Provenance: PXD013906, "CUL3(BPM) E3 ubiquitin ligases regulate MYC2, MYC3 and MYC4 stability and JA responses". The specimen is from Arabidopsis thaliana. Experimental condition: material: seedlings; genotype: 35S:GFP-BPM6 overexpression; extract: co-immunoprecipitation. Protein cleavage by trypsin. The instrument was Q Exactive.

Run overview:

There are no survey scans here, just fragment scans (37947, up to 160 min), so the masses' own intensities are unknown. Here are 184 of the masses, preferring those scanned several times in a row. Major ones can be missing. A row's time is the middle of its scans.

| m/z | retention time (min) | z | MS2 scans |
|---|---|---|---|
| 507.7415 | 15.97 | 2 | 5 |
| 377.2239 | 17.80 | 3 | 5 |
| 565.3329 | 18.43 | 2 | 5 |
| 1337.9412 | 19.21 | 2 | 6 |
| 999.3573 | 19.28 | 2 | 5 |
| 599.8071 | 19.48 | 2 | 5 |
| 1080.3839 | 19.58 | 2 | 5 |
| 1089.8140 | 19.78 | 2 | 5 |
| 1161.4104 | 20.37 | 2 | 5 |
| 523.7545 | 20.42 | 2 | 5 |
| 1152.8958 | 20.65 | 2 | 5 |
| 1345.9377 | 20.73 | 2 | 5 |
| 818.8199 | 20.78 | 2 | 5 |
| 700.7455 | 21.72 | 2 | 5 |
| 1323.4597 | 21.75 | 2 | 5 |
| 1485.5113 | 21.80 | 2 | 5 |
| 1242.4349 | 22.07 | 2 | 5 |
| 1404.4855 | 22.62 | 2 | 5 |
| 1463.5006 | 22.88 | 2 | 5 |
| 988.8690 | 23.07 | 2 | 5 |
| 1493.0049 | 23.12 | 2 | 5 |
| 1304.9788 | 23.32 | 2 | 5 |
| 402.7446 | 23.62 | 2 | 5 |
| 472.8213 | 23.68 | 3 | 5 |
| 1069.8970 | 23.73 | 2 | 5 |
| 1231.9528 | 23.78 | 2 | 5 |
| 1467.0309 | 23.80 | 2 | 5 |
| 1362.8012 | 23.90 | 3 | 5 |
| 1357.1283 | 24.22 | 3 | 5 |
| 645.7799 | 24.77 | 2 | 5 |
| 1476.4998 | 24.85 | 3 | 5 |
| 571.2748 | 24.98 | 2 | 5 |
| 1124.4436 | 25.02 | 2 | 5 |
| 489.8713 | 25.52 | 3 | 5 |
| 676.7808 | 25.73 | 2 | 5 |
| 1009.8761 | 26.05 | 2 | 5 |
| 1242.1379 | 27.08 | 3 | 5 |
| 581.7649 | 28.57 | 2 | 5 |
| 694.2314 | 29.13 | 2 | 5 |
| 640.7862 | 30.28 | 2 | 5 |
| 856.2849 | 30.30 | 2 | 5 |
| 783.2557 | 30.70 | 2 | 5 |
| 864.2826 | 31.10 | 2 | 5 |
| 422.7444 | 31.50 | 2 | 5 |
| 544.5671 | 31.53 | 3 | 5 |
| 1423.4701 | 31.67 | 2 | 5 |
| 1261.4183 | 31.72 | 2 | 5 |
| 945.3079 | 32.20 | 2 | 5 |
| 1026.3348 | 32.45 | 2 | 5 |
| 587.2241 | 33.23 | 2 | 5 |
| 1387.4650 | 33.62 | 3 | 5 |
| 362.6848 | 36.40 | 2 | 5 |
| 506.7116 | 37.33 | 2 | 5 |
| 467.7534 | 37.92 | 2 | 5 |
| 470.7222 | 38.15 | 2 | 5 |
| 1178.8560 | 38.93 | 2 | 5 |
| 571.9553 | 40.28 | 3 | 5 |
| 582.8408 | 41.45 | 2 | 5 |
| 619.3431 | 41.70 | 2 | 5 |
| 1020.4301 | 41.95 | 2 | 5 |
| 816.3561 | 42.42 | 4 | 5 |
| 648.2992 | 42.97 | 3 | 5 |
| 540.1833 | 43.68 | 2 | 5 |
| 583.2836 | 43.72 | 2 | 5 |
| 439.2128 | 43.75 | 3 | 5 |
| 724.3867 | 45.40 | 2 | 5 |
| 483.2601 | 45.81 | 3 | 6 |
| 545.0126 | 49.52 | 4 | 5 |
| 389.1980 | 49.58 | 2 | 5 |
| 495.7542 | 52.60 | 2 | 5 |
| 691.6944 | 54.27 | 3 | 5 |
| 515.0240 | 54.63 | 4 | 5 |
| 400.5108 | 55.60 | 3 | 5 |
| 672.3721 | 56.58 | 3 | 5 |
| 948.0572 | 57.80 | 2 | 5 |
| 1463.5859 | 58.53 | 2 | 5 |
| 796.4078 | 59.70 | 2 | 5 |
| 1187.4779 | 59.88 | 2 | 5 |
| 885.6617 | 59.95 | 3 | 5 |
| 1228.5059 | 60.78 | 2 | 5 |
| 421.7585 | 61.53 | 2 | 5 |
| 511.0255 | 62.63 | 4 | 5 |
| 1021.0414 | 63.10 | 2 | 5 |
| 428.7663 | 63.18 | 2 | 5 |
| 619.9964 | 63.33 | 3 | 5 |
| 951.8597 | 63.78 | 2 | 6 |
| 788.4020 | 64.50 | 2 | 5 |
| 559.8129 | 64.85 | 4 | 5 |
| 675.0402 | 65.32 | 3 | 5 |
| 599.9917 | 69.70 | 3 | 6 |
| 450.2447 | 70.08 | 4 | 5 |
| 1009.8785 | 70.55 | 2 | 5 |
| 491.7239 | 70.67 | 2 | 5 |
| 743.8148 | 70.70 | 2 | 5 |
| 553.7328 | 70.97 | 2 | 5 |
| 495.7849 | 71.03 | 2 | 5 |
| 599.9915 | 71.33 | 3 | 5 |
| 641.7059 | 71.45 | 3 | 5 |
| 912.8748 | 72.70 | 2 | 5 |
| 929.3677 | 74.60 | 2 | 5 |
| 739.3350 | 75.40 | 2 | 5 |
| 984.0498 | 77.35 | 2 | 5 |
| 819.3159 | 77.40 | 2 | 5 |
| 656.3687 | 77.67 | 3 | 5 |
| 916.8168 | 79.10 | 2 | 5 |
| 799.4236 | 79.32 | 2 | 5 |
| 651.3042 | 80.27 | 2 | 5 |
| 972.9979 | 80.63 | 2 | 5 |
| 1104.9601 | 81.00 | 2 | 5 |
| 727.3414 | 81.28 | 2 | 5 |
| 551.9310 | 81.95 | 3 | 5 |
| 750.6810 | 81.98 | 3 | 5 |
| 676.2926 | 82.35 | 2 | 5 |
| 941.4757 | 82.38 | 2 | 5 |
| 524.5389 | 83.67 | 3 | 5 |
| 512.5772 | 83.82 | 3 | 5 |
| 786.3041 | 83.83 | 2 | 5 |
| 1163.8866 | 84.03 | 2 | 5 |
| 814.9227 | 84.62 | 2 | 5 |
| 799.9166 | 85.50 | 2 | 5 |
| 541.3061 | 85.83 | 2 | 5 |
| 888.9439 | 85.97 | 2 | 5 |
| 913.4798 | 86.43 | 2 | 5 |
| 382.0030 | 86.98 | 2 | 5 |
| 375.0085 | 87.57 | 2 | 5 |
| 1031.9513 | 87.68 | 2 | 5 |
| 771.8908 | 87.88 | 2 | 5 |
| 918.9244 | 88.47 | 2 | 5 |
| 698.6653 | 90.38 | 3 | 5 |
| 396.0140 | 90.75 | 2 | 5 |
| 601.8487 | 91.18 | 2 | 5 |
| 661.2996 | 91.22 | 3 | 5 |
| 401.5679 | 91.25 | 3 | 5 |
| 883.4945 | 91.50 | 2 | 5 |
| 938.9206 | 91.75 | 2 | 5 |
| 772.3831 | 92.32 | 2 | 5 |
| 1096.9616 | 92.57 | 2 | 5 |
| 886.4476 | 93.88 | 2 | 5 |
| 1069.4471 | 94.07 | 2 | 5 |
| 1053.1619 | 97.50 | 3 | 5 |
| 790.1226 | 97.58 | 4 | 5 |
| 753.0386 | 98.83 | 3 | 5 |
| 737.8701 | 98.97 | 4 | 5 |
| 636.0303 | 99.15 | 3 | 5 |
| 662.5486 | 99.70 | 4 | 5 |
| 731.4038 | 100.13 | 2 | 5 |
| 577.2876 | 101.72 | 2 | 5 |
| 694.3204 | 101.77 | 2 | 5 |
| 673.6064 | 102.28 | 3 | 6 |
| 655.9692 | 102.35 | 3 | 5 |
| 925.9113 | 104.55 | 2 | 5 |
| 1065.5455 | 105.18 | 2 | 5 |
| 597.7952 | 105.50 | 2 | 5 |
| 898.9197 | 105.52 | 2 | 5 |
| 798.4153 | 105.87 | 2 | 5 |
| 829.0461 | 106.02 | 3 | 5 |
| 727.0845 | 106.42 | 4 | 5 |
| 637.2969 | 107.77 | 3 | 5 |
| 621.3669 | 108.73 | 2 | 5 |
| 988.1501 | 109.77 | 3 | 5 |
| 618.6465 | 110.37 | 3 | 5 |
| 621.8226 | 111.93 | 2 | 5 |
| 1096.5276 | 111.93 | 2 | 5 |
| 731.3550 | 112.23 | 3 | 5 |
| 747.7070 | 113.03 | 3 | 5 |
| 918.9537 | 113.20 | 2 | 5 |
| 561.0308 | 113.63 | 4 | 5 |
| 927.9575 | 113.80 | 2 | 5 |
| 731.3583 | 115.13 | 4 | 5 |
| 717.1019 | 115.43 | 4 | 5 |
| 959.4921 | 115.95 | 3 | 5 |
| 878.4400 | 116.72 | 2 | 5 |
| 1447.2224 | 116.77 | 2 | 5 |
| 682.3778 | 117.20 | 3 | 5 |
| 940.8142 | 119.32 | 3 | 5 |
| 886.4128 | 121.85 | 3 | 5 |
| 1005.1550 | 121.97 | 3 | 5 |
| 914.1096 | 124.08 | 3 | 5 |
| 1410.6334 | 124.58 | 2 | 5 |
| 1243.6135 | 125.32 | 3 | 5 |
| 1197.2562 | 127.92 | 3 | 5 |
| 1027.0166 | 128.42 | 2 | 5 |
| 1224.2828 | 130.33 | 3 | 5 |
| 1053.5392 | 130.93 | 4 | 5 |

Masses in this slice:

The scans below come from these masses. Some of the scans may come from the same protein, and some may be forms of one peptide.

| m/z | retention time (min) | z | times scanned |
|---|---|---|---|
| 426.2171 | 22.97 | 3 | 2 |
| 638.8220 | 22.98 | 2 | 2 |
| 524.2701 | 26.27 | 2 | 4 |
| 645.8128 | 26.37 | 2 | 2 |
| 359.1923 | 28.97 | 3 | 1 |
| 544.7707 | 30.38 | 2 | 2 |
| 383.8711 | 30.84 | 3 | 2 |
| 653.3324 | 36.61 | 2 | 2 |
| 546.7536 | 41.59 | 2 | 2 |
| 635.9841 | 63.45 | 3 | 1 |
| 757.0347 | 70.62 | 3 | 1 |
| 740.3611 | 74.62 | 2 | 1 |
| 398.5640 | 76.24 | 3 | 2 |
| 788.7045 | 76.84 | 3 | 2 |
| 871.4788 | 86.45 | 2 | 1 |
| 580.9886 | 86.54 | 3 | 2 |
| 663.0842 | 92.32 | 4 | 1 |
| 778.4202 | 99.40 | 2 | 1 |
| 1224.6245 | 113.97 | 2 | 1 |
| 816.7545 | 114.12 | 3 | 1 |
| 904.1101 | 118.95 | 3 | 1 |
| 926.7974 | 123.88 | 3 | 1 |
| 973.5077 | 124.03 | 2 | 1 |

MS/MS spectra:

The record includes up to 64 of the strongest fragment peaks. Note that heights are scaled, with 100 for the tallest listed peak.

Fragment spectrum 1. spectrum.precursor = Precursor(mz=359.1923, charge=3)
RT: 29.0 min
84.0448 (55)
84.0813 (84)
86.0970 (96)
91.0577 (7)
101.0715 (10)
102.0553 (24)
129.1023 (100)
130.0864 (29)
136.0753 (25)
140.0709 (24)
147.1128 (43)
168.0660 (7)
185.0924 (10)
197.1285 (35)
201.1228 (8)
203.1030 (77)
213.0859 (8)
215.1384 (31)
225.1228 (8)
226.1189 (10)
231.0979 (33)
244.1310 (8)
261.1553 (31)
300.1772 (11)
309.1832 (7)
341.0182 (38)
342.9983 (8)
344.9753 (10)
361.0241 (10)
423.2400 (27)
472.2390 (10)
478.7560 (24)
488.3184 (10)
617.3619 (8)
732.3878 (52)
First choice: TEIDEKVNK
Match probability: 99%
Other contenders: none
Explained peaks:
84.0448 (55) immonium E-H2O
84.0813 (84) immonium K-NH3
86.0970 (96) immonium L/I
91.0577 (7) ?
101.0715 (10) ?
102.0553 (24) immonium E
129.1023 (100) y(1)-H2O
130.0864 (29) y(1)-NH3
136.0753 (25) ?
140.0709 (24) ?
147.1128 (43) y(1)
168.0660 (7) ?
185.0924 (10) ?
197.1285 (35) ?
201.1228 (8) ?
203.1030 (77) a(2)
213.0859 (8) b(2)-H2O
215.1384 (31) ?
225.1228 (8) ?
226.1189 (10) ?
231.0979 (33) b(2)
244.1310 (8) y(2)-NH3
261.1553 (31) y(2)
300.1772 (11) y(5)-H2O^2
309.1832 (7) y(5)^2
341.0182 (38) ?
342.9983 (8) ?
344.9753 (10) ?
361.0241 (10) ?
423.2400 (27) y(7)^2
472.2390 (10) int. DEKV
478.7560 (24) y(8)-H2O^2
488.3184 (10) y(4)
617.3619 (8) y(5)
732.3878 (52) y(6)

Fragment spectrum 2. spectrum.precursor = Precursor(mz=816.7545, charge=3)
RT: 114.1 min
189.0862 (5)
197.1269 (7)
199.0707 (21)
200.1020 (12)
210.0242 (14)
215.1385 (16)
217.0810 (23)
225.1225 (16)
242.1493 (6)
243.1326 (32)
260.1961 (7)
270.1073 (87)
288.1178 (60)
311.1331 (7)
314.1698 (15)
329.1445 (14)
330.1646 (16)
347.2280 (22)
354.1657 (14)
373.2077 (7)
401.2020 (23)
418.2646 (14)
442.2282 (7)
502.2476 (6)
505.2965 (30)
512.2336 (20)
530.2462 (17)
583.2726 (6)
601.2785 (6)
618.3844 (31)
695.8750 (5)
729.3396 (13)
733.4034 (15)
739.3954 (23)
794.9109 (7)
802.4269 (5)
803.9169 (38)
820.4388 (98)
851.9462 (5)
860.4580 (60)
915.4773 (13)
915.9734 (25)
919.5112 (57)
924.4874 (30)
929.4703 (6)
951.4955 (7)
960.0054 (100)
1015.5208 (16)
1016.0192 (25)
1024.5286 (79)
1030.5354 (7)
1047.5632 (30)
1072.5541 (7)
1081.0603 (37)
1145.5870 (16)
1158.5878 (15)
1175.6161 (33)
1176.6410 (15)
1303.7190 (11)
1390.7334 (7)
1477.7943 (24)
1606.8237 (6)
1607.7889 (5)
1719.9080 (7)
First choice: ASELEAQLESSKQQVSDLSASLK
Match probability: 99%
Other contenders: none
Explained peaks:
189.0862 (5) int. SE-CO
197.1269 (7) ?
199.0707 (21) int. SE-H2O
200.1020 (12) int. AQ
210.0242 (14) ?
215.1385 (16) int. EL-CO
217.0810 (23) int. SE
225.1225 (16) int. EL-H2O
242.1493 (6) int. QL
243.1326 (32) int. EL
260.1961 (7) y(2)
270.1073 (87) b(3)-H2O
288.1178 (60) b(3)
311.1331 (7) int. EAQ-H2O
314.1698 (15) int. LEA
329.1445 (14) int. EAQ
330.1646 (16) int. SEL
347.2280 (22) y(3)
354.1657 (14) ?
373.2077 (7) a(4)
401.2020 (23) b(4)
418.2646 (14) y(4)
442.2282 (7) int. LEAQ
502.2476 (6) a(5)
505.2965 (30) y(5)
512.2336 (20) b(5)-H2O
530.2462 (17) b(5)
583.2726 (6) b(6)-H2O
601.2785 (6) b(6)
618.3844 (31) y(6)
695.8750 (5) y(13)^2
729.3396 (13) b(7)
733.4034 (15) y(7)
739.3954 (23) y(14)^2
794.9109 (7) y(15)-H2O^2
802.4269 (5) y(8)-H2O
803.9169 (38) y(15)^2
820.4388 (98) y(8)
851.9462 (5) y(16)-NH3^2
860.4580 (60) y(16)^2
915.4773 (13) y(17)-H2O^2
915.9734 (25) y(17)-NH3^2
919.5112 (57) y(9)
924.4874 (30) y(17)^2
929.4703 (6) ?
951.4955 (7) y(18)-NH3^2
960.0054 (100) y(18)^2
1015.5208 (16) y(19)-H2O^2
1016.0192 (25) y(19)-NH3^2
1024.5286 (79) y(19)^2
1030.5354 (7) y(10)-NH3
1047.5632 (30) y(10)
1072.5541 (7) y(20)-NH3^2
1081.0603 (37) y(20)^2
1145.5870 (16) y(21)^2
1158.5878 (15) y(11)-NH3
1175.6161 (33) y(11)
1176.6410 (15) ?
1303.7190 (11) y(12)
1390.7334 (7) ?
1477.7943 (24) y(14)
1606.8237 (6) y(15)
1607.7889 (5) ?
1719.9080 (7) y(16)

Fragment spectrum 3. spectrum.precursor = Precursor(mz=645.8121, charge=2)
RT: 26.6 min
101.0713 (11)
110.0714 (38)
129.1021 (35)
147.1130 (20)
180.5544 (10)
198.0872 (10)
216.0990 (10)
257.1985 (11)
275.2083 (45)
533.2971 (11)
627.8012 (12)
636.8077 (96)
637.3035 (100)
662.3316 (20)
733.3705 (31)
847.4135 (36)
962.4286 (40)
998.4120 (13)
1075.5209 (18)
First choice: QSLDNAEEEKK
Match probability: 99%
Other contenders: none
Explained peaks:
101.0713 (11) a(1)
110.0714 (38) ?
129.1021 (35) y(1)-H2O
147.1130 (20) y(1)
180.5544 (10) ?
198.0872 (10) b(2)-H2O
216.0990 (10) b(2)
257.1985 (11) y(2)-H2O
275.2083 (45) y(2)
533.2971 (11) y(4)
627.8012 (12) ?
636.8077 (96) precursor-H2O^2
637.3035 (100) precursor-NH3^2
662.3316 (20) y(5)
733.3705 (31) y(6)
847.4135 (36) y(7)
962.4286 (40) y(8)
998.4120 (13) b(9)-H2O
1075.5209 (18) y(9)

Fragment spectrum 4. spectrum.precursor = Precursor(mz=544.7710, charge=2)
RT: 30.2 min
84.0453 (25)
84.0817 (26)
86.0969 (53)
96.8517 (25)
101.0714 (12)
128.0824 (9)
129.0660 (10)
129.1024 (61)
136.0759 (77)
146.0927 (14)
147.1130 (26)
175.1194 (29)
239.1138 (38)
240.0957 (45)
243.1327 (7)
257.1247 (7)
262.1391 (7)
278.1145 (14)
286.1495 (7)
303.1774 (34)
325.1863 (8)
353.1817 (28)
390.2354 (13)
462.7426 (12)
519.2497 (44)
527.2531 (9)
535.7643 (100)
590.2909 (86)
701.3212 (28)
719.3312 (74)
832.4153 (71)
First choice: QQLEASEQR
Match probability: 99%
Other contenders: none
Explained peaks:
84.0453 (25) immonium E-H2O
84.0817 (26) ?
86.0969 (53) immonium L/I
96.8517 (25) ?
101.0714 (12) a(1)
128.0824 (9) ?
129.0660 (10) ?
129.1024 (61) ?
136.0759 (77) ?
146.0927 (14) ?
147.1130 (26) ?
175.1194 (29) y(1)
239.1138 (38) b(2)-H2O
240.0957 (45) b(2)-NH3
243.1327 (7) int. LE
257.1247 (7) b(2)
262.1391 (7) ?
278.1145 (14) ?
286.1495 (7) y(2)-NH3
303.1774 (34) y(2)
325.1863 (8) ?
353.1817 (28) b(3)-NH3
390.2354 (13) ?
462.7426 (12) ?
519.2497 (44) y(4)
527.2531 (9) ?
535.7643 (100) precursor-H2O^2
590.2909 (86) y(5)
701.3212 (28) y(6)-H2O
719.3312 (74) y(6)
832.4153 (71) y(7)

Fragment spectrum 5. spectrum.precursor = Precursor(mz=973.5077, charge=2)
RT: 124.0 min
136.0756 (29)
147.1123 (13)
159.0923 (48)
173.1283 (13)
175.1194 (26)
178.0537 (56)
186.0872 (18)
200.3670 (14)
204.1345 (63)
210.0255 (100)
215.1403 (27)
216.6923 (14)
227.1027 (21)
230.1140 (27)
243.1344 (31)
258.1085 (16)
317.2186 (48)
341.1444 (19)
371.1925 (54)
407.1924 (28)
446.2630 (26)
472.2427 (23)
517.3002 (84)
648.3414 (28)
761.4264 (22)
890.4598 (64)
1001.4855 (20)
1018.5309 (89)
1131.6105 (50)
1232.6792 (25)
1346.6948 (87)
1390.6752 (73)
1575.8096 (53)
First choice: LEQTQNTIQELMAELGK
Match probability: 90%
Other contenders: none
Explained peaks:
136.0756 (29) ?
147.1123 (13) y(1)
159.0923 (48) ?
173.1283 (13) ?
175.1194 (26) ?
178.0537 (56) ?
186.0872 (18) ?
200.3670 (14) ?
204.1345 (63) y(2)
210.0255 (100) ?
215.1403 (27) a(2)
216.6923 (14) ?
227.1027 (21) ?
230.1140 (27) int. QT
243.1344 (31) b(2)
258.1085 (16) int. EQ
317.2186 (48) y(3)
341.1444 (19) ?
371.1925 (54) b(3)
407.1924 (28) ?
446.2630 (26) y(4)
472.2427 (23) b(4)
517.3002 (84) y(5)
648.3414 (28) y(6)
761.4264 (22) y(7)
890.4598 (64) y(8)
1001.4855 (20) ?
1018.5309 (89) y(9)
1131.6105 (50) y(10)
1232.6792 (25) ?
1346.6948 (87) y(12)
1390.6752 (73) ?
1575.8096 (53) y(14)

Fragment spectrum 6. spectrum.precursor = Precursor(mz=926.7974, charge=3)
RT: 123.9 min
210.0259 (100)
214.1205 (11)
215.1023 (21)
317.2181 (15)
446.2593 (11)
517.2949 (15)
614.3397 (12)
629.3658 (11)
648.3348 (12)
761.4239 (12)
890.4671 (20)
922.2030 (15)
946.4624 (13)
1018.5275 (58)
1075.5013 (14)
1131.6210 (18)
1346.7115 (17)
Compared with scan 5, this peptide measures about 832.37 Da heavier. Shared peaks include scan 5's y(4), y(5), y(6), y(7), y(8), y(9), y(10) and y(12). Moved by the same mass: that scan's b(2) to 1075.5013 (b(9) here).
First choice: NVETM(ox)NKLEQTQNTIQELMAELGK
Match probability: 99%
Other contenders: none
Explained peaks:
210.0259 (100) ?
214.1205 (11) b(2)
215.1023 (21) ?
317.2181 (15) y(3)
446.2593 (11) y(4)
517.2949 (15) y(5)
614.3397 (12) ?
629.3658 (11) ?
648.3348 (12) y(6)
761.4239 (12) y(7)
890.4671 (20) y(8)
922.2030 (15) ?
946.4624 (13) b(8)
1018.5275 (58) y(9)
1075.5013 (14) b(9)
1131.6210 (18) y(10)
1346.7115 (17) y(12)

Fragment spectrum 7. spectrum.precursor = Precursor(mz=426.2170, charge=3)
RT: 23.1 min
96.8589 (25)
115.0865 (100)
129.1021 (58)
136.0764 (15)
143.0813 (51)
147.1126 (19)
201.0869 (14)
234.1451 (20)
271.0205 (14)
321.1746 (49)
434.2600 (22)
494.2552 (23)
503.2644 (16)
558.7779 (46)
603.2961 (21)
First choice: AAEEENKAISSK
Match probability: 99%
Other contenders: none
Explained peaks:
96.8589 (25) ?
115.0865 (100) a(2)
129.1021 (58) y(1)-H2O
136.0764 (15) ?
143.0813 (51) b(2)
147.1126 (19) y(1)
201.0869 (14) int. AE
234.1451 (20) y(2)
271.0205 (14) ?
321.1746 (49) y(3)
434.2600 (22) y(4)
494.2552 (23) y(9)-H2O^2
503.2644 (16) y(9)^2
558.7779 (46) y(10)-H2O^2
603.2961 (21) y(11)^2

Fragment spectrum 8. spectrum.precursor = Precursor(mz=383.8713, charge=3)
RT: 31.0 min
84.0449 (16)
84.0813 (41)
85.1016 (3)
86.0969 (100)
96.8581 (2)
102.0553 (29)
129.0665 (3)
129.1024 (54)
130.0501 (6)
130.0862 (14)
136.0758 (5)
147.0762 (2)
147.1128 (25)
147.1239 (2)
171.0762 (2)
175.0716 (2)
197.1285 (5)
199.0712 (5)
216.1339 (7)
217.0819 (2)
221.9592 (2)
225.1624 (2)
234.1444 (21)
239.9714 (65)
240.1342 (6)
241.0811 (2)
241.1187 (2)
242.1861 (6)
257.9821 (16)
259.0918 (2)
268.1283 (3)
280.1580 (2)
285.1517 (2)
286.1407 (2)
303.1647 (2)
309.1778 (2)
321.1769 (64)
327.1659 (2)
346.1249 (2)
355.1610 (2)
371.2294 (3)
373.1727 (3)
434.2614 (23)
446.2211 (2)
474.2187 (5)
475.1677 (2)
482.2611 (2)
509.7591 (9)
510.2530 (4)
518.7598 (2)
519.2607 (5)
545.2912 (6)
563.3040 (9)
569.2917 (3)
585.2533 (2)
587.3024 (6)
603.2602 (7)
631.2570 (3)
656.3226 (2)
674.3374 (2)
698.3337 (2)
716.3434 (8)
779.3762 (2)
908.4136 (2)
First choice: LKESEEISSK
Match probability: 99%
Other contenders: none
Explained peaks:
84.0449 (16) immonium E-H2O
84.0813 (41) immonium K-NH3
85.1016 (3) ?
86.0969 (100) immonium L/I
96.8581 (2) ?
102.0553 (29) immonium E
129.0665 (3) ?
129.1024 (54) y(1)-H2O
130.0501 (6) ?
130.0862 (14) y(1)-NH3
136.0758 (5) ?
147.0762 (2) int. SS-CO
147.1128 (25) y(1)
147.1239 (2) ?
171.0762 (2) ?
175.0716 (2) int. SS
197.1285 (5) ?
199.0712 (5) int. ES-H2O
216.1339 (7) y(2)-H2O
217.0819 (2) int. ES
221.9592 (2) ?
225.1624 (2) b(2)-NH3
234.1444 (21) y(2)
239.9714 (65) ?
240.1342 (6) ?
241.0811 (2) int. EE-H2O
241.1187 (2) ?
242.1861 (6) b(2)
257.9821 (16) ?
259.0918 (2) int. EE
268.1283 (3) ?
280.1580 (2) ?
285.1517 (2) b(5)-H2O^2
286.1407 (2) ?
303.1647 (2) y(3)-H2O
309.1778 (2) ?
321.1769 (64) y(3)
327.1659 (2) ?
346.1249 (2) int. ESE
355.1610 (2) ?
371.2294 (3) b(3)
373.1727 (3) ?
434.2614 (23) y(4)
446.2211 (2) ?
474.2187 (5) int. KESE
475.1677 (2) int. ESEE
482.2611 (2) ?
509.7591 (9) y(9)-H2O^2
510.2530 (4) y(9)-NH3^2
518.7598 (2) y(9)^2
519.2607 (5) ?
545.2912 (6) y(5)-H2O
563.3040 (9) y(5)
569.2917 (3) b(5)-H2O
585.2533 (2) ?
587.3024 (6) b(5)
603.2602 (7) ?
631.2570 (3) ?
656.3226 (2) ?
674.3374 (2) y(6)-H2O
698.3337 (2) b(6)-H2O
716.3434 (8) b(6)
779.3762 (2) y(7)
908.4136 (2) y(8)

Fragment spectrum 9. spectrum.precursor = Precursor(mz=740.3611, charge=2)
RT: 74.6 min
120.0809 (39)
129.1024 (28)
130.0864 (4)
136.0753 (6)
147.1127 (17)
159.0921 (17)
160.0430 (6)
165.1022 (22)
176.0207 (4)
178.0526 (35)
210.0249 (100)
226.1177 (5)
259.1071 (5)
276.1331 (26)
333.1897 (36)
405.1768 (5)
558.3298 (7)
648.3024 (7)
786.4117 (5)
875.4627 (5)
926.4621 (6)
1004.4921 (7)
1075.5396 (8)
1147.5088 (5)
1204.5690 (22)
First choice: FQEAEKVAEDWK
Match probability: 99%
Other contenders: none
Explained peaks:
120.0809 (39) immonium F
129.1024 (28) y(1)-H2O
130.0864 (4) y(1)-NH3
136.0753 (6) ?
147.1127 (17) y(1)
159.0921 (17) immonium W
160.0430 (6) ?
165.1022 (22) ?
176.0207 (4) ?
178.0526 (35) ?
210.0249 (100) ?
226.1177 (5) ?
259.1071 (5) b(2)-NH3
276.1331 (26) b(2)
333.1897 (36) y(2)
405.1768 (5) b(3)
558.3298 (7) ?
648.3024 (7) y(5)
786.4117 (5) ?
875.4627 (5) y(7)
926.4621 (6) ?
1004.4921 (7) y(8)
1075.5396 (8) y(9)
1147.5088 (5) b(10)
1204.5690 (22) y(10)

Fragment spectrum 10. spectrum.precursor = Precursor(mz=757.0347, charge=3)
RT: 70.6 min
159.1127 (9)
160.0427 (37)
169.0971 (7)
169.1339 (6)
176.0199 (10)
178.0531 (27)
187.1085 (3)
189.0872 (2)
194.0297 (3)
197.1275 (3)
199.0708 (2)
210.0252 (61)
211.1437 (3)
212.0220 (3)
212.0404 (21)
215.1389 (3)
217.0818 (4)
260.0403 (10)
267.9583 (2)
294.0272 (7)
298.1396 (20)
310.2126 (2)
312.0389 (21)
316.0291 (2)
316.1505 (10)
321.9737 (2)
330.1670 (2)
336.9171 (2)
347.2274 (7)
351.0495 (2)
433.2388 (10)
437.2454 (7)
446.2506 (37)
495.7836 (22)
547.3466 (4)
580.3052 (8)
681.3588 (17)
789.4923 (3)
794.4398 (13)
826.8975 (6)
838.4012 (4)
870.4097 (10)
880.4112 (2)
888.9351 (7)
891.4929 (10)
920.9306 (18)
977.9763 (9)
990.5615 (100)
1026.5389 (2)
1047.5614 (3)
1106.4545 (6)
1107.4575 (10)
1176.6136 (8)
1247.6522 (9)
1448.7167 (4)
First choice: VSELTSGM(ox)NSAEEENKSLSLK
Match probability: 99%
Other contenders: none
Explained peaks:
159.1127 (9) a(2)
160.0427 (37) ?
169.0971 (7) b(2)-H2O
169.1339 (6) ?
176.0199 (10) ?
178.0531 (27) ?
187.1085 (3) b(2)
189.0872 (2) ?
194.0297 (3) ?
197.1275 (3) ?
199.0708 (2) ?
210.0252 (61) ?
211.1437 (3) ?
212.0220 (3) ?
212.0404 (21) ?
215.1389 (3) ?
217.0818 (4) ?
260.0403 (10) ?
267.9583 (2) ?
294.0272 (7) ?
298.1396 (20) b(3)-H2O
310.2126 (2) ?
312.0389 (21) ?
316.0291 (2) ?
316.1505 (10) b(3)
321.9737 (2) ?
330.1670 (2) int. SEL
336.9171 (2) ?
347.2274 (7) y(3)
351.0495 (2) ?
433.2388 (10) ?
437.2454 (7) ?
446.2506 (37) ?
495.7836 (22) ?
547.3466 (4) y(5)
580.3052 (8) y(10)-NH3^2
681.3588 (17) ?
789.4923 (3) y(7)
794.4398 (13) ?
826.8975 (6) y(15)^2
838.4012 (4) ?
870.4097 (10) y(16)^2
880.4112 (2) ?
888.9351 (7) y(17)-CH4SO^2
891.4929 (10) ?
920.9306 (18) y(17)^2
977.9763 (9) ?
990.5615 (100) ?
1026.5389 (2) ?
1047.5614 (3) y(9)
1106.4545 (6) ?
1107.4575 (10) ?
1176.6136 (8) y(10)
1247.6522 (9) y(11)
1448.7167 (4) y(13)

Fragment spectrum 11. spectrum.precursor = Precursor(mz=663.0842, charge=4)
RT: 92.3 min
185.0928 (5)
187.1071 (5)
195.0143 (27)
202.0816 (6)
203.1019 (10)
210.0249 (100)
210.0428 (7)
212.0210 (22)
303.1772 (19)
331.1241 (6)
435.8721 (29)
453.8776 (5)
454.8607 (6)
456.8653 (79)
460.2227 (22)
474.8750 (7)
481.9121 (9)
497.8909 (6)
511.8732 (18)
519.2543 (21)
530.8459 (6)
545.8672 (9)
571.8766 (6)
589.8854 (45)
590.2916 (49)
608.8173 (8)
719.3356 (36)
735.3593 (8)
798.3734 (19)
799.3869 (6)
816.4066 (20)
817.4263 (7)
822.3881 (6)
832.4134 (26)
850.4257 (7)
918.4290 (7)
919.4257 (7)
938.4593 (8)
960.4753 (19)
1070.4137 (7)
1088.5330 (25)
Compared with scan 4, the neutral mass is about 1560.78 Da heavier. The peaks in common include that scan's y(2), y(4), y(5), y(6) and y(7).
First choice: TTSDQLKDETSNLKQQLEASEQR
Match probability: 90%
Other contenders: none
Explained peaks:
185.0928 (5) b(2)-H2O
187.1071 (5) ?
195.0143 (27) ?
202.0816 (6) ?
203.1019 (10) b(2)
210.0249 (100) ?
210.0428 (7) ?
212.0210 (22) ?
303.1772 (19) y(2)
331.1241 (6) int. SDQ
435.8721 (29) ?
453.8776 (5) ?
454.8607 (6) ?
456.8653 (79) ?
460.2227 (22) ?
474.8750 (7) ?
481.9121 (9) ?
497.8909 (6) ?
511.8732 (18) ?
519.2543 (21) y(4)
530.8459 (6) ?
545.8672 (9) ?
571.8766 (6) ?
589.8854 (45) ?
590.2916 (49) y(5)
608.8173 (8) y(10)^2
719.3356 (36) y(6)
735.3593 (8) ?
798.3734 (19) ?
799.3869 (6) ?
816.4066 (20) y(14)^2
817.4263 (7) ?
822.3881 (6) ?
832.4134 (26) y(7)
850.4257 (7) ?
918.4290 (7) ?
919.4257 (7) ?
938.4593 (8) y(16)^2
960.4753 (19) y(8)
1070.4137 (7) ?
1088.5330 (25) y(9)

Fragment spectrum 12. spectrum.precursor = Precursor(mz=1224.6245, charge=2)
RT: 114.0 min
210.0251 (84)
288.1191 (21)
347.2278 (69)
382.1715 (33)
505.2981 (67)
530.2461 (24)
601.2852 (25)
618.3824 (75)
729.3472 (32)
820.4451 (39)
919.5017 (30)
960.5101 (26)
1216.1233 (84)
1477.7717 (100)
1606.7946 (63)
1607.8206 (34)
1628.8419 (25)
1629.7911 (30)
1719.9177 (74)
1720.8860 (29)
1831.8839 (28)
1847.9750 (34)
Same neutral mass as scan 2, at another charge and at about the same time. Shared peaks include scan 2's b(7), y(3), y(5), y(6), y(8), y(9), y(14) and y(16).
First choice: ASELEAQLESSKQQVSDLSASLK
Match probability: 90%
Other contenders: none
Explained peaks:
210.0251 (84) ?
288.1191 (21) b(3)
347.2278 (69) y(3)
382.1715 (33) ?
505.2981 (67) y(5)
530.2461 (24) b(5)
601.2852 (25) b(6)
618.3824 (75) y(6)
729.3472 (32) b(7)
820.4451 (39) y(8)
919.5017 (30) y(9)
960.5101 (26) ?
1216.1233 (84) precursor-NH3^2
1477.7717 (100) y(14)
1606.7946 (63) ?
1607.8206 (34) ?
1628.8419 (25) b(15)
1629.7911 (30) ?
1719.9177 (74) y(16)
1720.8860 (29) ?
1831.8839 (28) ?
1847.9750 (34) y(17)

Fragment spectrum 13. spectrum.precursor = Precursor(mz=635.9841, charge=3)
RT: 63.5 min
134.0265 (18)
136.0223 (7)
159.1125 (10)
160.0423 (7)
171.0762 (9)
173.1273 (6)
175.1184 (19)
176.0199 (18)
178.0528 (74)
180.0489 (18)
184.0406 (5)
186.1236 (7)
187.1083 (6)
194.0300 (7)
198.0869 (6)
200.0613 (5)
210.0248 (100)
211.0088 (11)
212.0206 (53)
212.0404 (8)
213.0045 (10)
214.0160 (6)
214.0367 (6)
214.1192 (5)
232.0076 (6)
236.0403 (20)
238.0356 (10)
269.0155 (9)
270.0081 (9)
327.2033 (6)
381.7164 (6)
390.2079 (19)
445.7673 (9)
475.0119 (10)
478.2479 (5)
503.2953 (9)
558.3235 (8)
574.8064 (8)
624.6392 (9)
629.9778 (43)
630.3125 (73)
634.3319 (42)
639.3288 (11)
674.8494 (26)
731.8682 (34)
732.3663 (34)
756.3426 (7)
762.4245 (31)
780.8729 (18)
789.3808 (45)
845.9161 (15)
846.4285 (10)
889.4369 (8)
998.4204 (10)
First choice: QSLDNAEEEKKMLSQR
Match probability: 99%
Other contenders: none
Explained peaks:
134.0265 (18) ?
136.0223 (7) ?
159.1125 (10) ?
160.0423 (7) ?
171.0762 (9) ?
173.1273 (6) ?
175.1184 (19) y(1)
176.0199 (18) ?
178.0528 (74) ?
180.0489 (18) ?
184.0406 (5) ?
186.1236 (7) ?
187.1083 (6) ?
194.0300 (7) ?
198.0869 (6) b(2)-H2O
200.0613 (5) ?
210.0248 (100) ?
211.0088 (11) ?
212.0206 (53) ?
212.0404 (8) ?
213.0045 (10) ?
214.0160 (6) ?
214.0367 (6) ?
214.1192 (5) ?
232.0076 (6) ?
236.0403 (20) ?
238.0356 (10) ?
269.0155 (9) ?
270.0081 (9) ?
327.2033 (6) ?
381.7164 (6) y(6)^2
390.2079 (19) y(3)
445.7673 (9) y(7)^2
475.0119 (10) ?
478.2479 (5) ?
503.2953 (9) y(4)
558.3235 (8) ?
574.8064 (8) y(9)^2
624.6392 (9) ?
629.9778 (43) precursor-H2O^3
630.3125 (73) precursor-H2O^3 iso1
634.3319 (42) y(5)
639.3288 (11) y(10)^2
674.8494 (26) y(11)^2
731.8682 (34) y(12)^2
732.3663 (34) y(12)^2 iso1
756.3426 (7) ?
762.4245 (31) y(6)
780.8729 (18) y(13)-NH3^2
789.3808 (45) y(13)^2
845.9161 (15) y(14)^2
846.4285 (10) ?
889.4369 (8) y(15)^2
998.4204 (10) ?

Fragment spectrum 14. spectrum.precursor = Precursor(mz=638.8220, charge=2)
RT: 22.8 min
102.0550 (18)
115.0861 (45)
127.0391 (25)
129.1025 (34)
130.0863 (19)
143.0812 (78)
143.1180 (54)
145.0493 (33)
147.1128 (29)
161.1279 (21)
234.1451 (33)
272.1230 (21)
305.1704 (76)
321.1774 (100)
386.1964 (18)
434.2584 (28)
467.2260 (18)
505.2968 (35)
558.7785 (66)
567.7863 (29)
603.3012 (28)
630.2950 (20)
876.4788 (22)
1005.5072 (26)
The same neutral mass as scan 7, at another charge and at about the same time. Recurring here: that scan's b(2), y(1), y(2), y(3), y(4) and y(11)^2.
First choice: AAEEENKAISSK
Match probability: 99%
Other contenders: none
Explained peaks:
102.0550 (18) immonium E
115.0861 (45) a(2)
127.0391 (25) ?
129.1025 (34) y(1)-H2O
130.0863 (19) y(1)-NH3
143.0812 (78) b(2)
143.1180 (54) ?
145.0493 (33) ?
147.1128 (29) y(1)
161.1279 (21) ?
234.1451 (33) y(2)
272.1230 (21) b(3)
305.1704 (76) ?
321.1774 (100) y(3)
386.1964 (18) ?
434.2584 (28) y(4)
467.2260 (18) ?
505.2968 (35) y(5)
558.7785 (66) y(10)-H2O^2
567.7863 (29) y(10)^2
603.3012 (28) y(11)^2
630.2950 (20) ?
876.4788 (22) y(8)
1005.5072 (26) y(9)

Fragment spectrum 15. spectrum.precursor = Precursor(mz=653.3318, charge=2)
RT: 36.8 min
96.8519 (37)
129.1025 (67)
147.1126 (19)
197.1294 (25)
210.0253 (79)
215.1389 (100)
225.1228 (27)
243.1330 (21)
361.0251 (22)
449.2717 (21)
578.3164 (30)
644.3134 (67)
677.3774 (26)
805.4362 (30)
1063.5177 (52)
First choice: ELEEQVESSKK
Match probability: 99%
Other contenders: none
Explained peaks:
96.8519 (37) ?
129.1025 (67) y(1)-H2O
147.1126 (19) y(1)
197.1294 (25) ?
210.0253 (79) ?
215.1389 (100) a(2)
225.1228 (27) b(2)-H2O
243.1330 (21) b(2)
361.0251 (22) ?
449.2717 (21) y(4)
578.3164 (30) y(5)
644.3134 (67) precursor-H2O^2
677.3774 (26) y(6)
805.4362 (30) y(7)
1063.5177 (52) y(9)

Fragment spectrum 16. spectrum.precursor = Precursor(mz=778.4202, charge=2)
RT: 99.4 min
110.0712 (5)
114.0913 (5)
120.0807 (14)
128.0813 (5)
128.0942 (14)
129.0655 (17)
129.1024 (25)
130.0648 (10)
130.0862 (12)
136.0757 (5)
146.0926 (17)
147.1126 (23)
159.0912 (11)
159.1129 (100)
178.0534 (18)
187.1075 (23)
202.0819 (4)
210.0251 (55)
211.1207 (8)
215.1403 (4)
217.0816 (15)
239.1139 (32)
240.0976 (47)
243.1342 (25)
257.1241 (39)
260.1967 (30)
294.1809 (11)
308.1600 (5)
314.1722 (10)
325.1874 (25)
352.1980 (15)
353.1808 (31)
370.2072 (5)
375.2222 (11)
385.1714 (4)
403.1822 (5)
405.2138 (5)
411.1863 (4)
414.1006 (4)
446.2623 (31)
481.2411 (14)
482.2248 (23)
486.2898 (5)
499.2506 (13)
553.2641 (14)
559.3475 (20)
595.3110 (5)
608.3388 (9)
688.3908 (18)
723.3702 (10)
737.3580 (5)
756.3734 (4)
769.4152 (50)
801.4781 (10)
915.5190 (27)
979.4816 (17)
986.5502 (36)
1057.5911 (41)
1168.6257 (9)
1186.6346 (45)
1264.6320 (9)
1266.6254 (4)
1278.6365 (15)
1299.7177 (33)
First choice: QQIEAANLEIADLK
Match probability: 99%
Other contenders: none
Explained peaks:
110.0712 (5) ?
114.0913 (5) ?
120.0807 (14) ?
128.0813 (5) ?
128.0942 (14) ?
129.0655 (17) ?
129.1024 (25) y(1)-H2O
130.0648 (10) ?
130.0862 (12) y(1)-NH3
136.0757 (5) ?
146.0926 (17) ?
147.1126 (23) y(1)
159.0912 (11) ?
159.1129 (100) ?
178.0534 (18) ?
187.1075 (23) ?
202.0819 (4) ?
210.0251 (55) ?
211.1207 (8) ?
215.1403 (4) int. IE-CO
217.0816 (15) ?
239.1139 (32) b(2)-H2O
240.0976 (47) b(2)-NH3
243.1342 (25) int. IE
257.1241 (39) b(2)
260.1967 (30) y(2)
294.1809 (11) ?
308.1600 (5) ?
314.1722 (10) int. IEA
325.1874 (25) ?
352.1980 (15) b(3)-H2O
353.1808 (31) b(3)-NH3
370.2072 (5) b(3)
375.2222 (11) y(3)
385.1714 (4) ?
403.1822 (5) ?
405.2138 (5) ?
411.1863 (4) ?
414.1006 (4) ?
446.2623 (31) y(4)
481.2411 (14) b(4)-H2O
482.2248 (23) b(4)-NH3
486.2898 (5) ?
499.2506 (13) b(4)
553.2641 (14) b(5)-NH3
559.3475 (20) y(5)
595.3110 (5) ?
608.3388 (9) ?
688.3908 (18) y(6)
723.3702 (10) ?
737.3580 (5) b(7)-H2O
756.3734 (4) ?
769.4152 (50) precursor-H2O^2
801.4781 (10) y(7)
915.5190 (27) y(8)
979.4816 (17) b(9)-H2O
986.5502 (36) y(9)
1057.5911 (41) y(10)
1168.6257 (9) y(11)-H2O
1186.6346 (45) y(11)
1264.6320 (9) ?
1266.6254 (4) ?
1278.6365 (15) b(12)-H2O
1299.7177 (33) y(12)

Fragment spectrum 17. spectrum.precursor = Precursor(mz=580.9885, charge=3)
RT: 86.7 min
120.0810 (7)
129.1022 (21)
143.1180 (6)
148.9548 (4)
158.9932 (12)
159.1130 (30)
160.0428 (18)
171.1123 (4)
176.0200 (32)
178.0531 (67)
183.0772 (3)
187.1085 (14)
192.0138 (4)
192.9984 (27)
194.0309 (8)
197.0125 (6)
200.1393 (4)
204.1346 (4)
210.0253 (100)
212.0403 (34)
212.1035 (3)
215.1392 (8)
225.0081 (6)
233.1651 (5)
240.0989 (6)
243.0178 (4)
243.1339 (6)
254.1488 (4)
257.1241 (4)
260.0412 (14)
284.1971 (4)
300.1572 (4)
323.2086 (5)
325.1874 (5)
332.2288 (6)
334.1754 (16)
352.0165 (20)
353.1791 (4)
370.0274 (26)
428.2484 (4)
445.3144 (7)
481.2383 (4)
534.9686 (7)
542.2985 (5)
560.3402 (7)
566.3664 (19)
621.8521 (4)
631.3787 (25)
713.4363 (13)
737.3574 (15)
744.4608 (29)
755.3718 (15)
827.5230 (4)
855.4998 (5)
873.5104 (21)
Compared with scan 16, this peptide measures about 185.12 Da heavier. Shared peaks include scan 16's b(2). Moved by the same mass: scan 16's y(1) to 332.2288 (y(3) here), y(2) to 445.3144 (y(4) here), y(3) to 560.3402 (y(5) here), y(4) to 631.3787 (y(6) here), y(5) to 744.4608 (y(7) here).
First choice: QQIEAANLEIADLKGK
Match probability: 99%
Other contenders: none
Explained peaks:
120.0810 (7) ?
129.1022 (21) y(1)-H2O
143.1180 (6) ?
148.9548 (4) ?
158.9932 (12) ?
159.1130 (30) ?
160.0428 (18) ?
171.1123 (4) ?
176.0200 (32) ?
178.0531 (67) ?
183.0772 (3) ?
187.1085 (14) y(2)-NH3
192.0138 (4) ?
192.9984 (27) ?
194.0309 (8) ?
197.0125 (6) ?
200.1393 (4) ?
204.1346 (4) y(2)
210.0253 (100) ?
212.0403 (34) ?
212.1035 (3) ?
215.1392 (8) ?
225.0081 (6) ?
233.1651 (5) ?
240.0989 (6) b(2)-NH3
243.0178 (4) ?
243.1339 (6) ?
254.1488 (4) ?
257.1241 (4) b(2)
260.0412 (14) ?
284.1971 (4) ?
300.1572 (4) int. IAD
323.2086 (5) ?
325.1874 (5) ?
332.2288 (6) y(3)
334.1754 (16) ?
352.0165 (20) ?
353.1791 (4) b(3)-NH3
370.0274 (26) ?
428.2484 (4) y(8)-H2O^2
445.3144 (7) y(4)
481.2383 (4) b(4)-H2O
534.9686 (7) ?
542.2985 (5) y(10)-NH3^2
560.3402 (7) y(5)
566.3664 (19) ?
621.8521 (4) y(12)^2
631.3787 (25) y(6)
713.4363 (13) ?
737.3574 (15) b(7)-H2O
744.4608 (29) y(7)
755.3718 (15) b(7)
827.5230 (4) ?
855.4998 (5) y(8)-H2O
873.5104 (21) y(8)

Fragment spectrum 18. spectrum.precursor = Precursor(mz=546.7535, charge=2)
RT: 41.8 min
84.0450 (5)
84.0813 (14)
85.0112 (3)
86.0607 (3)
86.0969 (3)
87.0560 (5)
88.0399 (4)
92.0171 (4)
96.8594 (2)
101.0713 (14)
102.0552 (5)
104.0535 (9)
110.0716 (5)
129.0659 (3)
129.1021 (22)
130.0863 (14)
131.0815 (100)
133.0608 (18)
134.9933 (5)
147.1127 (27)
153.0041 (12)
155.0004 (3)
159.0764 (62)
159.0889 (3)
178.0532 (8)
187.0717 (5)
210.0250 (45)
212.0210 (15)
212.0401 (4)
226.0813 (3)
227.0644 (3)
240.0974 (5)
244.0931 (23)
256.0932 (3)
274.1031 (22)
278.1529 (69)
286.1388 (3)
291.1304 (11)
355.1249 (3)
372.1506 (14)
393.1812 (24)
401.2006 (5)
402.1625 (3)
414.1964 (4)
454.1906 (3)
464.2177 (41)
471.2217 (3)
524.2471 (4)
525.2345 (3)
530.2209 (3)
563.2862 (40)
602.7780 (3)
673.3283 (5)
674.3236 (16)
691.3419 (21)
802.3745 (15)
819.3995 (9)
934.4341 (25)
First choice: SADQQVADMK
Match probability: 99%
Other contenders: none
Explained peaks:
84.0450 (5) immonium Q-NH3
84.0813 (14) immonium K-NH3
85.0112 (3) ?
86.0607 (3) ?
86.0969 (3) ?
87.0560 (5) ?
88.0399 (4) immonium D
92.0171 (4) ?
96.8594 (2) ?
101.0713 (14) immonium Q
102.0552 (5) ?
104.0535 (9) immonium M
110.0716 (5) ?
129.0659 (3) ?
129.1021 (22) y(1)-H2O
130.0863 (14) y(1)-NH3
131.0815 (100) a(2)
133.0608 (18) ?
134.9933 (5) ?
147.1127 (27) y(1)
153.0041 (12) ?
155.0004 (3) ?
159.0764 (62) b(2)
159.0889 (3) ?
178.0532 (8) ?
187.0717 (5) int. AD
210.0250 (45) ?
212.0210 (15) ?
212.0401 (4) ?
226.0813 (3) ?
227.0644 (3) ?
240.0974 (5) ?
244.0931 (23) int. DQ
256.0932 (3) b(3)-H2O
274.1031 (22) b(3)
278.1529 (69) y(2)
286.1388 (3) int. VAD
291.1304 (11) ?
355.1249 (3) ?
372.1506 (14) int. DQQ
393.1812 (24) y(3)
401.2006 (5) y(7)-H2O^2
402.1625 (3) b(4)
414.1964 (4) int. QVAD
454.1906 (3) ?
464.2177 (41) y(4)
471.2217 (3) int. DQQV
524.2471 (4) ?
525.2345 (3) ?
530.2209 (3) b(5)
563.2862 (40) y(5)
602.7780 (3) ?
673.3283 (5) y(6)-H2O
674.3236 (16) y(6)-NH3
691.3419 (21) y(6)
802.3745 (15) y(7)-NH3
819.3995 (9) y(7)
934.4341 (25) y(8)

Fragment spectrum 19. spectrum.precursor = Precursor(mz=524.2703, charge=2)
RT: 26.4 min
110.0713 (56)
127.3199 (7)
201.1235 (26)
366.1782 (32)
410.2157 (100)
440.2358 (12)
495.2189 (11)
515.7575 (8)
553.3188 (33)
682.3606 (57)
First choice: DIHEIHQR
Match probability: 99%
Other contenders: none
Explained peaks:
110.0713 (56) immonium H
127.3199 (7) ?
201.1235 (26) a(2)
366.1782 (32) b(3)
410.2157 (100) y(6)^2
440.2358 (12) y(3)
495.2189 (11) b(4)
515.7575 (8) precursor-NH3^2
553.3188 (33) y(4)
682.3606 (57) y(5)

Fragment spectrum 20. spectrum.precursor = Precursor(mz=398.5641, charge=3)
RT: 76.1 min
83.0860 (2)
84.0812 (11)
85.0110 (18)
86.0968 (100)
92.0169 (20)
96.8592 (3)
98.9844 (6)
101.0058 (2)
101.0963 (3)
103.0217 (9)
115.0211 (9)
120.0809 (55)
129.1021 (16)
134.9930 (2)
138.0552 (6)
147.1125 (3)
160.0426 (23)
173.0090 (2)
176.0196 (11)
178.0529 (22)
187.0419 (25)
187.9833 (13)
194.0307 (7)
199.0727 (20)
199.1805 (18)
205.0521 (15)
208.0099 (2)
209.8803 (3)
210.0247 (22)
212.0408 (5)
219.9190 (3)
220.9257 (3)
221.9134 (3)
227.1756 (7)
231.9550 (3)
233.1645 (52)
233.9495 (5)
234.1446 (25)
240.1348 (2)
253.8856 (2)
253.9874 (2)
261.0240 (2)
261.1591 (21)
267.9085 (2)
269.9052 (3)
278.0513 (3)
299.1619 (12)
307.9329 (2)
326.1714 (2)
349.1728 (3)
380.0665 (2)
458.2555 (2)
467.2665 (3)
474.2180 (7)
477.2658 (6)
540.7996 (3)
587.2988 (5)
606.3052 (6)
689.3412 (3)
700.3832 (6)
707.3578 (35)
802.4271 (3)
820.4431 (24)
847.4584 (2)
First choice: LFLLTEKDSK
Match probability: 99%
Other contenders: none
Explained peaks:
83.0860 (2) ?
84.0812 (11) immonium K-NH3
85.0110 (18) ?
86.0968 (100) immonium L/I
92.0169 (20) ?
96.8592 (3) ?
98.9844 (6) ?
101.0058 (2) ?
101.0963 (3) ?
103.0217 (9) ?
115.0211 (9) ?
120.0809 (55) immonium F
129.1021 (16) y(1)-H2O
134.9930 (2) ?
138.0552 (6) ?
147.1125 (3) y(1)
160.0426 (23) ?
173.0090 (2) ?
176.0196 (11) ?
178.0529 (22) ?
187.0419 (25) ?
187.9833 (13) ?
194.0307 (7) ?
199.0727 (20) ?
199.1805 (18) int. LL-CO
205.0521 (15) ?
208.0099 (2) ?
209.8803 (3) ?
210.0247 (22) ?
212.0408 (5) ?
219.9190 (3) ?
220.9257 (3) ?
221.9134 (3) ?
227.1756 (7) int. LL
231.9550 (3) ?
233.1645 (52) a(2)
233.9495 (5) ?
234.1446 (25) y(2)
240.1348 (2) ?
253.8856 (2) ?
253.9874 (2) ?
261.0240 (2) ?
261.1591 (21) b(2)
267.9085 (2) ?
269.9052 (3) ?
278.0513 (3) ?
299.1619 (12) ?
307.9329 (2) ?
326.1714 (2) ?
349.1728 (3) y(3)
380.0665 (2) ?
458.2555 (2) y(8)-H2O^2
467.2665 (3) y(8)^2
474.2180 (7) int. TEKD
477.2658 (6) y(4)
540.7996 (3) y(9)^2
587.2988 (5) ?
606.3052 (6) y(5)
689.3412 (3) y(6)-H2O
700.3832 (6) ?
707.3578 (35) y(6)
802.4271 (3) y(7)-H2O
820.4431 (24) y(7)
847.4584 (2) ?

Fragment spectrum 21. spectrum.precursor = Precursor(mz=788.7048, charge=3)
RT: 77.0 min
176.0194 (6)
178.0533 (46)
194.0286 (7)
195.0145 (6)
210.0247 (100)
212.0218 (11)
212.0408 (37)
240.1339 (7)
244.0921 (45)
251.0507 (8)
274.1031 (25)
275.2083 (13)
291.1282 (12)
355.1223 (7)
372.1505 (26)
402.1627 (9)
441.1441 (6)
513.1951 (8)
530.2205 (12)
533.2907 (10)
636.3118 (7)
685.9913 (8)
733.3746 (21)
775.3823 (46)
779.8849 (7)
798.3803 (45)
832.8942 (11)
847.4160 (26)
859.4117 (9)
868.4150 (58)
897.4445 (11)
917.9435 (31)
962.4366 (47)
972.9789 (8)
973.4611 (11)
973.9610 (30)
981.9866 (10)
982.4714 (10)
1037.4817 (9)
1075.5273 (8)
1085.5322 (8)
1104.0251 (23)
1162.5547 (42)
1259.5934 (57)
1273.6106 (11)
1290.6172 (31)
Relative to scan 3, this peptide measures about 1073.48 Da heavier. Recurring here: scan 3's y(2), y(4), y(6), y(7), y(8) and y(9).
First choice: SADQQVADMKQSLDNAEEEKK
Match probability: 99%
Other contenders: none
Explained peaks:
176.0194 (6) ?
178.0533 (46) ?
194.0286 (7) ?
195.0145 (6) ?
210.0247 (100) ?
212.0218 (11) ?
212.0408 (37) ?
240.1339 (7) ?
244.0921 (45) int. DQ
251.0507 (8) ?
274.1031 (25) b(3)
275.2083 (13) y(2)
291.1282 (12) ?
355.1223 (7) ?
372.1505 (26) int. DQQ
402.1627 (9) b(4)
441.1441 (6) ?
513.1951 (8) b(5)-NH3
530.2205 (12) b(5)
533.2907 (10) y(4)
636.3118 (7) ?
685.9913 (8) ?
733.3746 (21) y(6)
775.3823 (46) y(13)^2
779.8849 (7) ?
798.3803 (45) ?
832.8942 (11) y(14)^2
847.4160 (26) y(7)
859.4117 (9) y(15)-H2O^2
868.4150 (58) y(15)^2
897.4445 (11) ?
917.9435 (31) y(16)^2
962.4366 (47) y(8)
972.9789 (8) y(17)-H2O^2
973.4611 (11) y(17)-NH3^2
973.9610 (30) ?
981.9866 (10) y(17)^2
982.4714 (10) ?
1037.4817 (9) y(18)-NH3^2
1075.5273 (8) y(9)
1085.5322 (8) ?
1104.0251 (23) ?
1162.5547 (42) y(10)
1259.5934 (57) ?
1273.6106 (11) ?
1290.6172 (31) y(11)

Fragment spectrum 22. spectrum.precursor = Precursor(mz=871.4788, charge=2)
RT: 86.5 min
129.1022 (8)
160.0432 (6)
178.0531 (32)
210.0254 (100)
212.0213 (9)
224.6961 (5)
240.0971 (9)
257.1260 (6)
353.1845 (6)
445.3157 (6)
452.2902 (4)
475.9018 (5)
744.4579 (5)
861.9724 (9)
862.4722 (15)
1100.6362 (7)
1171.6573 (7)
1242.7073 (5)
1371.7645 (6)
First choice: QQIEAANLEIADLKGK picked at isotope +1
Match probability: 90%
Other contenders: none
Explained peaks:
129.1022 (8) y(1)-H2O
160.0432 (6) ?
178.0531 (32) ?
210.0254 (100) ?
212.0213 (9) ?
224.6961 (5) ?
240.0971 (9) b(2)-NH3
257.1260 (6) b(2)
353.1845 (6) b(3)-NH3
445.3157 (6) y(4)
452.2902 (4) ?
475.9018 (5) ?
744.4579 (5) y(7)
861.9724 (9) precursor-H2O^2
862.4722 (15) precursor-NH3^2
1100.6362 (7) y(10)
1171.6573 (7) y(11)
1242.7073 (5) y(12)
1371.7645 (6) y(13)

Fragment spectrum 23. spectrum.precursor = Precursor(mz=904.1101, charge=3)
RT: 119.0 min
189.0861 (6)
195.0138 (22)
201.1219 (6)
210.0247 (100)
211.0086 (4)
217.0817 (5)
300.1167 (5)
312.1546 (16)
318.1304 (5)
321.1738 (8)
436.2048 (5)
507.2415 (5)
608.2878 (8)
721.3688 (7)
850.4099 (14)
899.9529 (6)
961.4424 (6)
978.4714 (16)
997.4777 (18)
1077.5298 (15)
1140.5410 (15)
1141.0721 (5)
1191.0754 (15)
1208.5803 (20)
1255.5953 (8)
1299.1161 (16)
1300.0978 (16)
First choice: ISETSDELERTQIMVQELTADSSK
Match probability: 99%
Other contenders: none
Explained peaks:
189.0861 (6) int. TS
195.0138 (22) ?
201.1219 (6) b(2)
210.0247 (100) ?
211.0086 (4) ?
217.0817 (5) int. SE
300.1167 (5) int. SET-H2O
312.1546 (16) b(3)-H2O
318.1304 (5) int. SET
321.1738 (8) y(3)
436.2048 (5) y(4)
507.2415 (5) y(5)
608.2878 (8) y(6)
721.3688 (7) y(7)
850.4099 (14) y(8)
899.9529 (6) ?
961.4424 (6) y(9)-NH3
978.4714 (16) y(9)
997.4777 (18) ?
1077.5298 (15) y(10)
1140.5410 (15) y(20)^2
1141.0721 (5) ?
1191.0754 (15) y(21)^2
1208.5803 (20) y(11)
1255.5953 (8) y(22)^2
1299.1161 (16) y(23)^2
1300.0978 (16) ?

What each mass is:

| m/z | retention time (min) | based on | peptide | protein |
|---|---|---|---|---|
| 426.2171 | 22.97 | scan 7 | AAEEENKAISSK | CIP1 |
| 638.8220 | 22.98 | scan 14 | AAEEENKAISSK | CIP1 |
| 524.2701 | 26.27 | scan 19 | DIHEIHQR | CIP1 |
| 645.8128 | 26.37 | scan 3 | QSLDNAEEEKK | CIP1 |
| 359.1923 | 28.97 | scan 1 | TEIDEKVNK | CIP1 |
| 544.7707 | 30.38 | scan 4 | QQLEASEQR | CIP1 |
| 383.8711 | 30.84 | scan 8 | LKESEEISSK | CIP1 |
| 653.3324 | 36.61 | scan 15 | ELEEQVESSKK | CIP1 |
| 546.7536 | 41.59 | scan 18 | SADQQVADMK | CIP1 |
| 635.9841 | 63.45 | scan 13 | QSLDNAEEEKKMLSQR | CIP1 |
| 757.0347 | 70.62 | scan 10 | VSELTSGM(ox)NSAEEENKSLSLK | CIP1 |
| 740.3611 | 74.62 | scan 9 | FQEAEKVAEDWK | CIP1 |
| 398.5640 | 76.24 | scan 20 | LFLLTEKDSK | CIP1 |
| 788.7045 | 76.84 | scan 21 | SADQQVADMKQSLDNAEEEKK | CIP1 |
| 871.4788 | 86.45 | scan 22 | QQIEAANLEIADLKGK picked at isotope +1 | CIP1 |
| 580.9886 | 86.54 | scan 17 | QQIEAANLEIADLKGK | CIP1 |
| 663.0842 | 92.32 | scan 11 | TTSDQLKDETSNLKQQLEASEQR | CIP1 |
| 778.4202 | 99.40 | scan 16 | QQIEAANLEIADLK | CIP1 |
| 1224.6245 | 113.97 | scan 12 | ASELEAQLESSKQQVSDLSASLK | CIP1 |
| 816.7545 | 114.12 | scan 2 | ASELEAQLESSKQQVSDLSASLK | CIP1 |
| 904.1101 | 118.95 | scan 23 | ISETSDELERTQIMVQELTADSSK | CIP1 |
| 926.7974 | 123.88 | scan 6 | NVETM(ox)NKLEQTQNTIQELMAELGK | CIP1 |
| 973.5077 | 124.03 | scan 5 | LEQTQNTIQELMAELGK | CIP1 |

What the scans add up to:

- Scans 1, 2, 3, 4, 5, 6, 7, 8, 9, 10, 11, 12, 13, 14, 15, 16, 17, 18, 19, 20, 21, 22 and 23: 20 peptides of COP1-interactive protein 1 (CIP1, F4JZY1). These scans cover residues 31-39, 133-148, 170-179, 240-295, 424-431, 437-495, 527-537, 689-714, 979-1002 and 1014-1023 of its 1586 residues.